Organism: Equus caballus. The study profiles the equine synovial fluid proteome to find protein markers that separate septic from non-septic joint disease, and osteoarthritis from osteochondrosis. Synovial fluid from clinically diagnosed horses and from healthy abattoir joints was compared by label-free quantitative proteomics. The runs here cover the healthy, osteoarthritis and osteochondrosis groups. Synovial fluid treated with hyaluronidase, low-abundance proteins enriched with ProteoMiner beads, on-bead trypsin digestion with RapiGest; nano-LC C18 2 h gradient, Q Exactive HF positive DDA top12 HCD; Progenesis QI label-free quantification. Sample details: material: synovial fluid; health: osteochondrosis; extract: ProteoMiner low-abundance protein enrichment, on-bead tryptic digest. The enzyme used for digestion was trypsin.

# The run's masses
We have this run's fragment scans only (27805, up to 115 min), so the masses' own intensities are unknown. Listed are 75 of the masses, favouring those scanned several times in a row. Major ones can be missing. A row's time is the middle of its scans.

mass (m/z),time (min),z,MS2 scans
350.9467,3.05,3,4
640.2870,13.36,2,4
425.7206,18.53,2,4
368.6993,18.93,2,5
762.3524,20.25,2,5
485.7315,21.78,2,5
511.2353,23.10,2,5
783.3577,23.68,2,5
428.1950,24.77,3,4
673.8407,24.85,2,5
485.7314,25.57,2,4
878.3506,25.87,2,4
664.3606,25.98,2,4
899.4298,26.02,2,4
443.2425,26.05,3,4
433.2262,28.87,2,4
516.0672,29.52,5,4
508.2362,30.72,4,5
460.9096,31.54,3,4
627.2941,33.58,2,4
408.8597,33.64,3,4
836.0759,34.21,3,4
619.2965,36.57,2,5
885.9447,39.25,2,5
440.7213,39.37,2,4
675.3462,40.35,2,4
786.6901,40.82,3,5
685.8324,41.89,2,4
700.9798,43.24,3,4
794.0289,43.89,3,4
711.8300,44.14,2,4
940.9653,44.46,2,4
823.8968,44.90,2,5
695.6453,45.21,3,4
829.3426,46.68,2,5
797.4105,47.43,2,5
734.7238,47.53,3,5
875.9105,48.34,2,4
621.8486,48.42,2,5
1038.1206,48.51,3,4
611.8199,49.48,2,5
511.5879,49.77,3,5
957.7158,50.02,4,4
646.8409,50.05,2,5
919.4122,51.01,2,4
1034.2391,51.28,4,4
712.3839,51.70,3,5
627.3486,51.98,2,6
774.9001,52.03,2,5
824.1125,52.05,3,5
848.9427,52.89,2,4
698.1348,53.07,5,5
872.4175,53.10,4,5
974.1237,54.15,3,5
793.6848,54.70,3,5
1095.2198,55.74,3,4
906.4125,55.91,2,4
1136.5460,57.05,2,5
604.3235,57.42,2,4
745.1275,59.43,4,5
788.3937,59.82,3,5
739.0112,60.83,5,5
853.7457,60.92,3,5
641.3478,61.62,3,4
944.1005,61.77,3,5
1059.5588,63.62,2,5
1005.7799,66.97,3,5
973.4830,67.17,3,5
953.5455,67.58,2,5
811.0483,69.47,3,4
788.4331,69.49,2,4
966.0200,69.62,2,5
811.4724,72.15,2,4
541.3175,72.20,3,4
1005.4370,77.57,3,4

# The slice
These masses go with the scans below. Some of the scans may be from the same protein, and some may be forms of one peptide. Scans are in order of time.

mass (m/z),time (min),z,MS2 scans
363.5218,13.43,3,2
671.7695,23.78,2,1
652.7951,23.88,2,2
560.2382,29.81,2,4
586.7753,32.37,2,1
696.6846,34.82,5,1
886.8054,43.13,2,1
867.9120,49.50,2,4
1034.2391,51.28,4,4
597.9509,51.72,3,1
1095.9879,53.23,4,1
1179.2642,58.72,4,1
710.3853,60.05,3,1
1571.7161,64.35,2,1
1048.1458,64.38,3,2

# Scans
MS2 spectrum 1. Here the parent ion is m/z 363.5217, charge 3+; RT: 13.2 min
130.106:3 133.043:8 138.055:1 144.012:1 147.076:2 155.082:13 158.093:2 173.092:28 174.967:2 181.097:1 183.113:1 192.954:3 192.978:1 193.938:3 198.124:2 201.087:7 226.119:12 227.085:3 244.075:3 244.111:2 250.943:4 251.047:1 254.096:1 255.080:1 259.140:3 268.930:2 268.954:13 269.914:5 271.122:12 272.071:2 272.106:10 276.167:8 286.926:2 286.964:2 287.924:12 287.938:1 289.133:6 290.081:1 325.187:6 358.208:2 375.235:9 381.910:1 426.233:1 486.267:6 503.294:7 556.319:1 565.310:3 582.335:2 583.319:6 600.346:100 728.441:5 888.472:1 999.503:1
Call: AEC[Carbamidomethyl]KPQVTR (secure)
Protein: Vitronectin (VTN, F6V881)
Interpreted peaks:
mz,ion
133.043,Imm-C(cam)
158.093,y(1)-NH3
173.092,a(2)
198.124,PQ-CO internal
201.087,b(2)
226.119,PQ internal
259.140,y(2)-NH3
272.071,EC[Carbamidomethyl]-H2O internal
276.167,y(2)
289.133,C[Carbamidomethyl]K internal
290.081,EC[Carbamidomethyl] internal
325.187,PQV internal
358.208,y(3)-NH3
375.235,y(3)
426.233,PQVT internal
486.267,y(4)-NH3
503.294,y(4)
582.335,y(5)-H2O
583.319,y(5)-NH3
600.346,y(5)
728.441,y(6)
888.472,y(7)
999.503,y(8)-H2O

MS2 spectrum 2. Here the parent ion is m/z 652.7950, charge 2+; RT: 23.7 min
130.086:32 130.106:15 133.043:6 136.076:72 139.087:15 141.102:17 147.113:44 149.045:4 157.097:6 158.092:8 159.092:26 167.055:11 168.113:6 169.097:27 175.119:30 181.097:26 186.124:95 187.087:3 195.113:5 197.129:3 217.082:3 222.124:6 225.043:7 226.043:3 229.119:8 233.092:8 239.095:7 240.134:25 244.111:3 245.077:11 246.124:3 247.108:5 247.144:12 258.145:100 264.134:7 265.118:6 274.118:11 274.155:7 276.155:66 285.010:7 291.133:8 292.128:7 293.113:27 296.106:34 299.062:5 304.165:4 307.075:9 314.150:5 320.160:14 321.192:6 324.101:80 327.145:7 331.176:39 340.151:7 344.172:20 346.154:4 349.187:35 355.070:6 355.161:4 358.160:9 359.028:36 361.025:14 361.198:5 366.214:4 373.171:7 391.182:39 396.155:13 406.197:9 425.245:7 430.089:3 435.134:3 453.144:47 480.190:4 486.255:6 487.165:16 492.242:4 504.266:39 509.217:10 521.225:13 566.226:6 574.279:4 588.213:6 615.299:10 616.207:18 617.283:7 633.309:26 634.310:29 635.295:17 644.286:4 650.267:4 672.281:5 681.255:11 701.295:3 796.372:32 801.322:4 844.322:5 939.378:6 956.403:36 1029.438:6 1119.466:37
Call: GKYC[Carbamidomethyl]YELDEK (secure)
Protein: Vitronectin (VTN, F6V881)
Interpreted peaks:
mz,ion
130.086,y(1)-NH3
133.043,Imm-C(cam)
136.076,Imm-Y
147.113,y(1)
168.113,b(2)-H2O
169.097,b(2)-NH3
186.124,b(2)
217.082,DE-CO internal
229.119,LD internal
245.077,DE internal
258.145,y(2)-H2O
265.118,YE-CO internal
276.155,y(2)
293.113,YE internal
296.106,YC[Carbamidomethyl]-CO internal
321.192,a(3)
324.101,YC[Carbamidomethyl] internal
331.176,b(3)-H2O
340.151,ELD-H2O internal
349.187,b(3)
358.160,ELD internal
373.171,y(3)-H2O
391.182,y(3)
406.197,YEL internal
435.134,C[Carbamidomethyl]YE-H2O internal
453.144,C[Carbamidomethyl]YE internal
486.255,y(4)-H2O
487.165,YC[Carbamidomethyl]Y internal
504.266,y(4)
509.217,b(4)
521.225,YELD internal
566.226,C[Carbamidomethyl]YEL internal
615.299,y(5)-H2O
616.207,YC[Carbamidomethyl]YE internal
633.309,y(5)
644.286,precursor-NH3++
672.281,b(5)
796.372,y(6)
801.322,b(6)
939.378,y(7)-NH3
956.403,y(7)
1029.438,b(8)
1119.466,y(8)

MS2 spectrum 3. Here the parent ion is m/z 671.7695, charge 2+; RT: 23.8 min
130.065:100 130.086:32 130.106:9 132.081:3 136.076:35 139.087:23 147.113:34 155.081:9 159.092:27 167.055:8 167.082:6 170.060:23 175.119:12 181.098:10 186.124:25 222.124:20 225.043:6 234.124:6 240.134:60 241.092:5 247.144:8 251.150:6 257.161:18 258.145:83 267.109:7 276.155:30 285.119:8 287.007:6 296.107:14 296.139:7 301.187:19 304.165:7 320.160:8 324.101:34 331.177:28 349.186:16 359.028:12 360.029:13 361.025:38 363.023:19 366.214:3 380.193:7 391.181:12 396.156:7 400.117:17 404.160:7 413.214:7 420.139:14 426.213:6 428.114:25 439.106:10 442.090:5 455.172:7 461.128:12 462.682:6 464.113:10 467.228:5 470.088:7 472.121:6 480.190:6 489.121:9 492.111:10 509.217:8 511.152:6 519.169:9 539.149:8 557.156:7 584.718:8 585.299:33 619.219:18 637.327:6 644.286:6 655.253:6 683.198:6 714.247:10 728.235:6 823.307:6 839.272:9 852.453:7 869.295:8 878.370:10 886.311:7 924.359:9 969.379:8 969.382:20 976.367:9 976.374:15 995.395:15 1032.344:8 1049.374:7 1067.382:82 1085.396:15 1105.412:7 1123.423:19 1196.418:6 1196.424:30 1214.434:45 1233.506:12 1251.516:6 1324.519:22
Relative to scan 2, the neutral mass is about 37.95 Da heavier. Recurring here: scan 2's b(2), b(3), b(4), y(1), y(2) and y(3). Shifted by that mass: that scan's b(6) to 839.272, b(8) to 1067.382.
Call: GKYC[Carbamidomethyl]YELDEK with a calcium ion in place of two protons (+37.947 Da) (unlocalised) (probable)
Protein: Vitronectin (VTN, F6V881)
Interpreted peaks:
mz,ion
130.086,y(1)-NH3
136.076,Imm-Y
147.113,y(1)
186.124,b(2)
258.145,y(2)-H2O
276.155,y(2)
331.177,b(3)-H2O
349.186,b(3)
391.181,y(3)
420.139,b(6)++
509.217,b(4)
655.253,b(5)-NH3
839.272,b(6)
1049.374,b(8)-H2O
1067.382,b(8)
1196.424,b(9)

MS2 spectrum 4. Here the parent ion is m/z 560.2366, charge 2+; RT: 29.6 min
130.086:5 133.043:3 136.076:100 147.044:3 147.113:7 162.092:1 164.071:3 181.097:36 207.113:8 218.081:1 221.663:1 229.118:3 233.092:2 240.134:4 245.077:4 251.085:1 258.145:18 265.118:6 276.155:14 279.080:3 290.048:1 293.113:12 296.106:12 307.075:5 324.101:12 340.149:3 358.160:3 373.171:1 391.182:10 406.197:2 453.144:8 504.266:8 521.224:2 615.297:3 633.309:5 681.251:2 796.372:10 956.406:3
Relative to scan 2, the neutral mass is about 185.12 Da lighter. Recurring here: that scan's y(1), y(2), y(3), y(4), y(5), y(6) and y(7). Moved by the same mass: scan 2's b(4) to 324.101 (b(2) here).
Call: YC[Carbamidomethyl]YELDEK (secure)
Protein: Vitronectin (VTN, F6V881)
Interpreted peaks:
mz,ion
130.086,y(1)-NH3
133.043,Imm-C(cam)
136.076,Imm-Y
147.113,y(1)
229.118,LD internal
245.077,DE internal
258.145,y(2)-H2O
265.118,YE-CO internal
276.155,y(2)
293.113,YE internal
296.106,a(2)
324.101,b(2)
340.149,ELD-H2O internal
358.160,ELD internal
373.171,y(3)-H2O
391.182,y(3)
406.197,YEL internal
453.144,C[Carbamidomethyl]YE internal
504.266,y(4)
521.224,YELD internal
615.297,y(5)-H2O
633.309,y(5)
796.372,y(6)
956.406,y(7)

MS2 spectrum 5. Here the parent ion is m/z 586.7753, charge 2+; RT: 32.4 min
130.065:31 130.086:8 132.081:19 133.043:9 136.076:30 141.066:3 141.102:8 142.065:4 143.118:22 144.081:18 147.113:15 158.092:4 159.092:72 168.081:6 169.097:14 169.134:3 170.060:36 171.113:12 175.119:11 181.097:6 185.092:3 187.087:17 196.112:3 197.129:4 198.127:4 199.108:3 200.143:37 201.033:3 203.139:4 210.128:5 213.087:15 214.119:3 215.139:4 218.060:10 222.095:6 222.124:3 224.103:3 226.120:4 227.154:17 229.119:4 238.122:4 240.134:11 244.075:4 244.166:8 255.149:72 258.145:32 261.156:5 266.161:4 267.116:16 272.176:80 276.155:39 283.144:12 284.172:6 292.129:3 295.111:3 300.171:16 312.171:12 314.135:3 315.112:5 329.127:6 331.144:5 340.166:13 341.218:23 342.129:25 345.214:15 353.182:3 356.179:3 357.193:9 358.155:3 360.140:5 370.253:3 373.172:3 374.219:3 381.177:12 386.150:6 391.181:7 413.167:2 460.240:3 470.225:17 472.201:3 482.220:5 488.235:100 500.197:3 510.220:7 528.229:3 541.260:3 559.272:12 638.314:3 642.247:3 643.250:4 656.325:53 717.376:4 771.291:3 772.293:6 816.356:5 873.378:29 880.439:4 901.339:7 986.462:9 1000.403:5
Call: WLGC[Carbamidomethyl]PAPDEK (secure)
Protein: Vitronectin (VTN, F6V881)
Interpreted peaks:
mz,ion
130.086,y(1)-NH3
133.043,Imm-C(cam)
141.102,PA-CO internal
143.118,LG-CO internal
147.113,y(1)
159.092,Imm-W
169.097,PA internal
171.113,LG internal
185.092,PD-CO internal
213.087,PD internal
218.060,GC[Carbamidomethyl] internal
258.145,y(2)-H2O
272.176,a(2)
276.155,y(2)
300.171,b(2)
315.112,GC[Carbamidomethyl]P internal
329.127,C[Carbamidomethyl]PA internal
331.144,LGC[Carbamidomethyl] internal
342.129,PDE internal
357.193,b(3)
373.172,y(3)-H2O
381.177,PAPD internal
386.150,GC[Carbamidomethyl]PA internal
391.181,y(3)
413.167,APDE internal
470.225,y(4)-H2O
488.235,y(4)
510.220,PAPDE internal
541.260,y(5)-H2O
559.272,y(5)
638.314,y(6)-H2O
656.325,y(6)
816.356,y(7)
873.378,y(8)
986.462,y(9)

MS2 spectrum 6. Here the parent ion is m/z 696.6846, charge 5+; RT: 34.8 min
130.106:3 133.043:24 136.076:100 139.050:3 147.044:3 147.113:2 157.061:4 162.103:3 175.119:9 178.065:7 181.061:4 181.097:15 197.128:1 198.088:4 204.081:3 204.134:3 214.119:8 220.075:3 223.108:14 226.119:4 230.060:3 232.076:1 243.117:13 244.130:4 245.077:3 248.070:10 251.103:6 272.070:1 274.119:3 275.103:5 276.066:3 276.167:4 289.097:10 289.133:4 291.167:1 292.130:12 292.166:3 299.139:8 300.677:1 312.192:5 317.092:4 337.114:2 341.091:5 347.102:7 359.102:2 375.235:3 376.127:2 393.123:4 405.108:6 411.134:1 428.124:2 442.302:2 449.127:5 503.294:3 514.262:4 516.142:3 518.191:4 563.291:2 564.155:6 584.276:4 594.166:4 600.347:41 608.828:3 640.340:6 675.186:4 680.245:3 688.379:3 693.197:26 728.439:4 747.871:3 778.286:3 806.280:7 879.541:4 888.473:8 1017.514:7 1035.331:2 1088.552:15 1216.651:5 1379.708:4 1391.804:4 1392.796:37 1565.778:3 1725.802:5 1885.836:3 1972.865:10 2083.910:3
Relative to scan 1, this peptide measures about 2390.84 Da heavier. Recurring here: scan 1's y(2), y(3), y(4), y(5), y(6) and y(7).
Call: C[Carbamidomethyl]QC[Carbamidomethyl]DELC[Carbamidomethyl]SYYQSC[Carbamidomethyl]C[Carbamidomethyl]ADYQAEC[Carbamidomethyl]KPQVTR (probable)
Protein: Vitronectin (VTN, F6V881)
Interpreted peaks:
mz,ion
133.043,a(1)
136.076,Imm-Y
175.119,y(1)
204.081,C[Carbamidomethyl]A-CO internal
220.075,C[Carbamidomethyl]S-CO internal
223.108,SY-CO internal
226.119,PQ internal
230.060,C[Carbamidomethyl]S-H2O internal
232.076,C[Carbamidomethyl]A internal
245.077,DE internal
248.070,C[Carbamidomethyl]S internal
251.103,SY internal
272.070,b(2)-NH3
276.066,C[Carbamidomethyl]D internal
276.167,y(2)
289.097,b(2)
289.133,C[Carbamidomethyl]K internal
292.130,YQ internal
292.166,y(5)-NH3++
300.677,y(5)++
347.102,C[Carbamidomethyl]AD internal
375.235,y(3)
376.127,QSC[Carbamidomethyl] internal
393.123,C[Carbamidomethyl]SY-H2O internal
405.108,C[Carbamidomethyl]DE internal
411.134,C[Carbamidomethyl]SY internal
449.127,b(3)
503.294,y(4)
518.191,C[Carbamidomethyl]DEL internal
564.155,b(4)
600.347,y(5)
675.186,b(5)-H2O
693.197,b(5)
728.439,y(6)
778.286,a(6)
806.280,b(6)
888.473,y(7)
1017.514,y(8)
1035.331,b(8)-H2O
1088.552,y(9)

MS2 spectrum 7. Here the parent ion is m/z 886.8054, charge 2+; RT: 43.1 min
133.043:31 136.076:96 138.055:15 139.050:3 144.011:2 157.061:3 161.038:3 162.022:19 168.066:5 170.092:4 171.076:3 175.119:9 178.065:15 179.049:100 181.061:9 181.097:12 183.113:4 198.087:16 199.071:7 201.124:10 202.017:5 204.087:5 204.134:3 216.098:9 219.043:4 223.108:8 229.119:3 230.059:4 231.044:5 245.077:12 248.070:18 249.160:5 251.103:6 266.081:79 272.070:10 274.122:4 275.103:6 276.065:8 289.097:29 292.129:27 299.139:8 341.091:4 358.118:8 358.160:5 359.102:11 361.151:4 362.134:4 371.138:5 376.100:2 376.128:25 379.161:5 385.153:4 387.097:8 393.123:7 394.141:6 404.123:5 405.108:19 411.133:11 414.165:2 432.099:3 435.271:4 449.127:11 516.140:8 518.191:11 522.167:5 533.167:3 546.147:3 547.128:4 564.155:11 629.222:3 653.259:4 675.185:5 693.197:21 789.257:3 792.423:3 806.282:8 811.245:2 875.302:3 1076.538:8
Compared with scan 6, this peptide measures about 1706.79 Da lighter. Shared peaks include that scan's b(2), b(3), b(4), b(5) and b(6).
Call: C[Carbamidomethyl]QC[Carbamidomethyl]DELC[Carbamidomethyl]SYYQSC[Carbamidomethyl] (secure)
Protein: Vitronectin (VTN, F6V881)
Interpreted peaks:
mz,ion
133.043,a(1)
136.076,Imm-Y
161.038,y(1)-H2O
179.049,y(1)
198.087,QS-H2O internal
216.098,QS internal
223.108,SY-CO internal
245.077,DE internal
248.070,y(2)-H2O
251.103,SY internal
266.081,y(2)
272.070,b(2)-NH3
274.122,LC[Carbamidomethyl] internal
276.065,C[Carbamidomethyl]D internal
289.097,b(2)
292.129,YQ internal
358.160,DEL internal
361.151,LC[Carbamidomethyl]S internal
376.128,y(3)-H2O
379.161,YQS internal
387.097,C[Carbamidomethyl]DE-H2O internal
393.123,C[Carbamidomethyl]SY-H2O internal
394.141,y(3)
404.123,QC[Carbamidomethyl]D internal
405.108,C[Carbamidomethyl]DE internal
411.133,C[Carbamidomethyl]SY internal
414.165,SYY internal
432.099,b(3)-NH3
449.127,b(3)
518.191,C[Carbamidomethyl]DEL internal
533.167,QC[Carbamidomethyl]DE internal
546.147,b(4)-H2O
547.128,b(4)-NH3
564.155,b(4)
675.185,b(5)-H2O
693.197,b(5)
789.257,b(6)-NH3
806.282,b(6)

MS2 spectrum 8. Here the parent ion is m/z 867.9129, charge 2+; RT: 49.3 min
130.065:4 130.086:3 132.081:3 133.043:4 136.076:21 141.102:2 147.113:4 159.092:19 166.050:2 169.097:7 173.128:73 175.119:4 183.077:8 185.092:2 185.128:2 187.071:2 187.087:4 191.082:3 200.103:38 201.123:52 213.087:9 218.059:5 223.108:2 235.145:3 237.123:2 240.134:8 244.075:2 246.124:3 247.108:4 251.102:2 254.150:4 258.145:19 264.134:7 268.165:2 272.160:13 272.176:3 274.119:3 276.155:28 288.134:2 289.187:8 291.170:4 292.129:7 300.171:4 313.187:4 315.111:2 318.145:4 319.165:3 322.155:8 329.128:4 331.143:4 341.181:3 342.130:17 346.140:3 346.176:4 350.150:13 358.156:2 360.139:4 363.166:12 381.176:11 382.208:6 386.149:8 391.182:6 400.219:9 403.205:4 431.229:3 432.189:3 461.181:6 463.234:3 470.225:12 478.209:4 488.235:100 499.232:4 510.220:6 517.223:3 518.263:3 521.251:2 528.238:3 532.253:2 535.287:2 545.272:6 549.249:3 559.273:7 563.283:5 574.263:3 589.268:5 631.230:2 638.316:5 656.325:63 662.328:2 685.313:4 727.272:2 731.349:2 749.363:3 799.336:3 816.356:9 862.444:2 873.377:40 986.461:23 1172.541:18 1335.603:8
Relative to scan 5, this peptide measures about 562.28 Da heavier. The peaks in common include scan 5's y(2), y(3), y(4), y(5), y(6), y(7), y(8) and y(9). Moved by the same mass: that scan's b(2) to 862.444 (b(7) here).
Call: SIAQYWLGC[Carbamidomethyl]PAPDEK (secure)
Protein: Vitronectin (VTN, F6V881)
Interpreted peaks:
mz,ion
130.086,y(1)-NH3
133.043,Imm-C(cam)
136.076,Imm-Y
141.102,PA-CO internal
147.113,y(1)
159.092,Imm-W
169.097,PA internal
173.128,a(2)
185.092,PD-CO internal
185.128,IA internal
200.103,AQ internal
201.123,b(2)
213.087,PD internal
218.059,GC[Carbamidomethyl] internal
254.150,b(3)-H2O
258.145,y(2)-H2O
264.134,QY-CO internal
272.160,b(3)
272.176,WL-CO internal
276.155,y(2)
292.129,QY internal
300.171,WL internal
313.187,IAQ internal
315.111,GC[Carbamidomethyl]P internal
322.155,YW-CO internal
329.128,C[Carbamidomethyl]PA internal
331.143,LGC[Carbamidomethyl] internal
342.130,PDE internal
350.150,YW internal
363.166,AQY internal
381.176,PAPD internal
382.208,b(4)-H2O
386.149,GC[Carbamidomethyl]PA internal
391.182,y(3)
400.219,b(4)
463.234,YWL internal
470.225,y(4)-H2O
478.209,QYW internal
488.235,y(4)
510.220,PAPDE internal
517.223,WLGC[Carbamidomethyl] internal
535.287,a(5)
545.272,b(5)-H2O
549.249,AQYW internal
559.273,y(5)
563.283,b(5)
638.316,y(6)-H2O
656.325,y(6)
731.349,b(6)-H2O
749.363,b(6)
799.336,y(7)-NH3
816.356,y(7)
862.444,b(7)
873.377,y(8)
986.461,y(9)
1172.541,y(10)
1335.603,y(11)

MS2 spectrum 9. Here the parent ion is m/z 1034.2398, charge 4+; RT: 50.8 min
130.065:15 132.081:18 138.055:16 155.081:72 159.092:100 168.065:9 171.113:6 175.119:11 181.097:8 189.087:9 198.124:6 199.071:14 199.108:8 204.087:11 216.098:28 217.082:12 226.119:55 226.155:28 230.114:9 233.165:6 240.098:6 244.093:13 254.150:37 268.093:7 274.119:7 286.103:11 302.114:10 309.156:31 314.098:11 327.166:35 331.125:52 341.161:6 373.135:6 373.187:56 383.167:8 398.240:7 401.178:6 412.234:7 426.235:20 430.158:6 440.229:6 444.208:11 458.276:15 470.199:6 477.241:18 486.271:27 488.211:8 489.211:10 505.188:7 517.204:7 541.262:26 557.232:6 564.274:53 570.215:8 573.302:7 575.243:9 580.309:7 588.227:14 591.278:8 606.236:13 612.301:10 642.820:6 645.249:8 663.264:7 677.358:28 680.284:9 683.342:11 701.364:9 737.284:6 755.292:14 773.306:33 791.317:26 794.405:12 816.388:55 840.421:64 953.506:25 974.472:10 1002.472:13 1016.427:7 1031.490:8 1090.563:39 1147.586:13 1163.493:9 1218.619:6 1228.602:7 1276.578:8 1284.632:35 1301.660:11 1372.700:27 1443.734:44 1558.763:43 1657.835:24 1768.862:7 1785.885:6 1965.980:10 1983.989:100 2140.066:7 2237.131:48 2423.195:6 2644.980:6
Call: not identified

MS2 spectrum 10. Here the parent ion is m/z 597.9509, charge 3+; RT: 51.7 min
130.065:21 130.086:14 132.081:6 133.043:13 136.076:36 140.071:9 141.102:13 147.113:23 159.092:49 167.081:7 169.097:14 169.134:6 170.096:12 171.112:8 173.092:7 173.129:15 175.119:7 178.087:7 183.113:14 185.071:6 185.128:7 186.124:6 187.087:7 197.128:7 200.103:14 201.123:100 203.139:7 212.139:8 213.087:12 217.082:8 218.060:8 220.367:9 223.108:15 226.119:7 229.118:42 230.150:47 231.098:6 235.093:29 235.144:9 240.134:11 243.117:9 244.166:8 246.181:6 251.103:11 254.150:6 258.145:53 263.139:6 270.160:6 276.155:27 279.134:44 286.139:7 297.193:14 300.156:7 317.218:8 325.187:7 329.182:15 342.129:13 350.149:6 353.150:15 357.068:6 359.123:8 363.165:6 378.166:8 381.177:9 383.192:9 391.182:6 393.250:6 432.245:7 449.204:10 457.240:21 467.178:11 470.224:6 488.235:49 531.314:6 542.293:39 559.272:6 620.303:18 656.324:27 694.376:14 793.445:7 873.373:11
Relative to scan 8, the neutral mass is about 57.02 Da heavier. The peaks in common include that scan's y(1), y(2), y(3), y(4), y(5), y(6) and y(8). Moved by the same mass: that scan's b(2) to 258.145, b(3) to 329.182, b(4) to 457.240, b(5) to 620.303.
Call: [Carbamidomethyl]-SIAQYWLGC[Carbamidomethyl]PAPDEK (favoured)
Protein: Vitronectin (VTN, F6V881), if the peptide is right
Interpreted peaks:
mz,ion
130.086,y(1)-NH3
133.043,Imm-C(cam)
136.076,Imm-Y
147.113,y(1)
159.092,Imm-W
187.087,y(3)-H2O++
230.150,a(2)
240.134,b(2)-H2O
258.145,b(2)
276.155,y(2)
329.182,b(3)
342.129,PDE internal
363.165,AQY internal
381.177,PAPD internal
391.182,y(3)
457.240,b(4)
470.224,y(4)-H2O
488.235,y(4)
559.272,y(5)
620.303,b(5)
656.324,y(6)
873.373,y(8)

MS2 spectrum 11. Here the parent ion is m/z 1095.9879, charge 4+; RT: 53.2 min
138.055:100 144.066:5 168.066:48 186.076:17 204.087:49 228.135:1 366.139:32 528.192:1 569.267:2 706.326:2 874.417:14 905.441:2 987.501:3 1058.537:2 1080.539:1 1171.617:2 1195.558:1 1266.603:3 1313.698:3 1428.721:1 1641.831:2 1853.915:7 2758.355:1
Call: no peptide assigned

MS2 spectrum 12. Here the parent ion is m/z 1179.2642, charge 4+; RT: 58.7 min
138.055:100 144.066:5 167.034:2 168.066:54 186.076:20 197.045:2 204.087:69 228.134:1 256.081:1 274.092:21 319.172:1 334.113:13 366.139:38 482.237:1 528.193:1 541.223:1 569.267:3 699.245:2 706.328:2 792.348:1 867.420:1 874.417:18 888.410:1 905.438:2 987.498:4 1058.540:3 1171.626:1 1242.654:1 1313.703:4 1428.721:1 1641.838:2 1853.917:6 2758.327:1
Call: no confident match

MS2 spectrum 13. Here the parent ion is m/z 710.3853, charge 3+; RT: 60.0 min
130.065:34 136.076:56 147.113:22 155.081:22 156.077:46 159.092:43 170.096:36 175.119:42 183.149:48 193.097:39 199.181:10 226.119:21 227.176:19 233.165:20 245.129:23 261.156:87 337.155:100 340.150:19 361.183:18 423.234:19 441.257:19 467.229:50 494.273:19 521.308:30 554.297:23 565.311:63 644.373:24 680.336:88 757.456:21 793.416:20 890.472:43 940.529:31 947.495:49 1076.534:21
Call: KLIQDVWGIEGPIDAAFTR (secure)
Protein: Vitronectin (VTN, F6V881)
Interpreted peaks:
mz,ion
159.092,Imm-W
175.119,y(1)
233.165,b(4)-H2O++
423.234,y(3)
494.273,y(4)
565.311,y(5)
680.336,y(6)
793.416,y(7)
890.472,y(8)
940.529,b(8)
947.495,y(9)
1076.534,y(10)

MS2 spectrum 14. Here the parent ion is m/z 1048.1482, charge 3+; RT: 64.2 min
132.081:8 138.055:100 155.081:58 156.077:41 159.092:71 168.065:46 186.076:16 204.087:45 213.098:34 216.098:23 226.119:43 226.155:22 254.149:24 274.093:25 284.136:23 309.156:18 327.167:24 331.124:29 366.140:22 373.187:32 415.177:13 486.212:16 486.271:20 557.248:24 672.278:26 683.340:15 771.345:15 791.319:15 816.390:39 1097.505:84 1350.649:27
Call: DTSSGGTGQPQFISQDWPGVPTQVDAAMAGH (probable)
Protein: Vitronectin (VTN, F6V881)
Interpreted peaks:
mz,ion
156.077,y(1)
159.092,Imm-W
213.098,y(2)
216.098,GGT internal
254.149,PGV internal
284.136,y(3)
309.156,PTQ-H2O internal
327.167,PTQ internal
331.124,SQD internal
373.187,PQF internal
415.177,y(4)
486.212,y(5)
486.271,PQFI internal
557.248,y(6)
672.278,y(7)
771.345,y(8)
791.319,b(9)
1097.505,y(11)
1350.649,y(14)

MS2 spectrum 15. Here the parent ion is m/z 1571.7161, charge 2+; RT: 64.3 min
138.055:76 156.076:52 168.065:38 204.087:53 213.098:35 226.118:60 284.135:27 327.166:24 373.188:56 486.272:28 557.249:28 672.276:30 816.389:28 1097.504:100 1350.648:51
Same neutral mass as scan 14, in a different charge state and at about the same time. The peaks in common include scan 14's y(1), y(2), y(3), y(6), y(7), y(11) and y(14).
Call: DTSSGGTGQPQFISQDWPGVPTQVDAAMAGH (uncertain)
Protein: Vitronectin (VTN, F6V881), if the peptide is right
Interpreted peaks:
mz,ion
156.076,y(1)
213.098,y(2)
226.118,QP internal
284.135,y(3)
327.166,PTQ internal
373.188,PQF internal
486.272,PQFI internal
557.249,y(6)
672.276,y(7)
1097.504,y(11)
1350.648,y(14)

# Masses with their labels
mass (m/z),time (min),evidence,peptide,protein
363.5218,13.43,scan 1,AEC[Carbamidomethyl]KPQVTR,VTN
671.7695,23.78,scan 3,GKYC[Carbamidomethyl]YELDEK with a calcium ion in place of two protons (+37.947 Da); the site is not settled,VTN
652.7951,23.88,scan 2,GKYC[Carbamidomethyl]YELDEK,VTN
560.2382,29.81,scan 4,YC[Carbamidomethyl]YELDEK,VTN
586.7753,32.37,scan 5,WLGC[Carbamidomethyl]PAPDEK,VTN
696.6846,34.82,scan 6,C[Carbamidomethyl]QC[Carbamidomethyl]DELC[Carbamidomethyl]SYYQSC[Carbamidomethyl]C[Carbamidomethyl]ADYQAEC[Carbamidomethyl]KPQVTR,VTN
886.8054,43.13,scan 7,C[Carbamidomethyl]QC[Carbamidomethyl]DELC[Carbamidomethyl]SYYQSC[Carbamidomethyl],VTN
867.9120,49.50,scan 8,SIAQYWLGC[Carbamidomethyl]PAPDEK,VTN
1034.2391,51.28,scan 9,unknown,-
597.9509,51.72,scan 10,[Carbamidomethyl]-SIAQYWLGC[Carbamidomethyl]PAPDEK (uncertain),"VTN, if the peptide is right"
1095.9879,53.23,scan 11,unknown,-
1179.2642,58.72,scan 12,unknown,-
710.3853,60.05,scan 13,KLIQDVWGIEGPIDAAFTR,VTN
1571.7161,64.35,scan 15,DTSSGGTGQPQFISQDWPGVPTQVDAAMAGH (uncertain),"VTN, if the peptide is right"
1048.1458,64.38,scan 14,DTSSGGTGQPQFISQDWPGVPTQVDAAMAGH,VTN

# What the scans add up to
- Scans 1, 2, 3, 4, 5, 6, 7, 8, 13 and 14: 9 peptides of Vitronectin (VTN, F6V881). These scans cover residues 38-64, 181-190, 198-216, 327-357 and 471-485 of its 485 residues. Scans 10 and 15 may belong here too.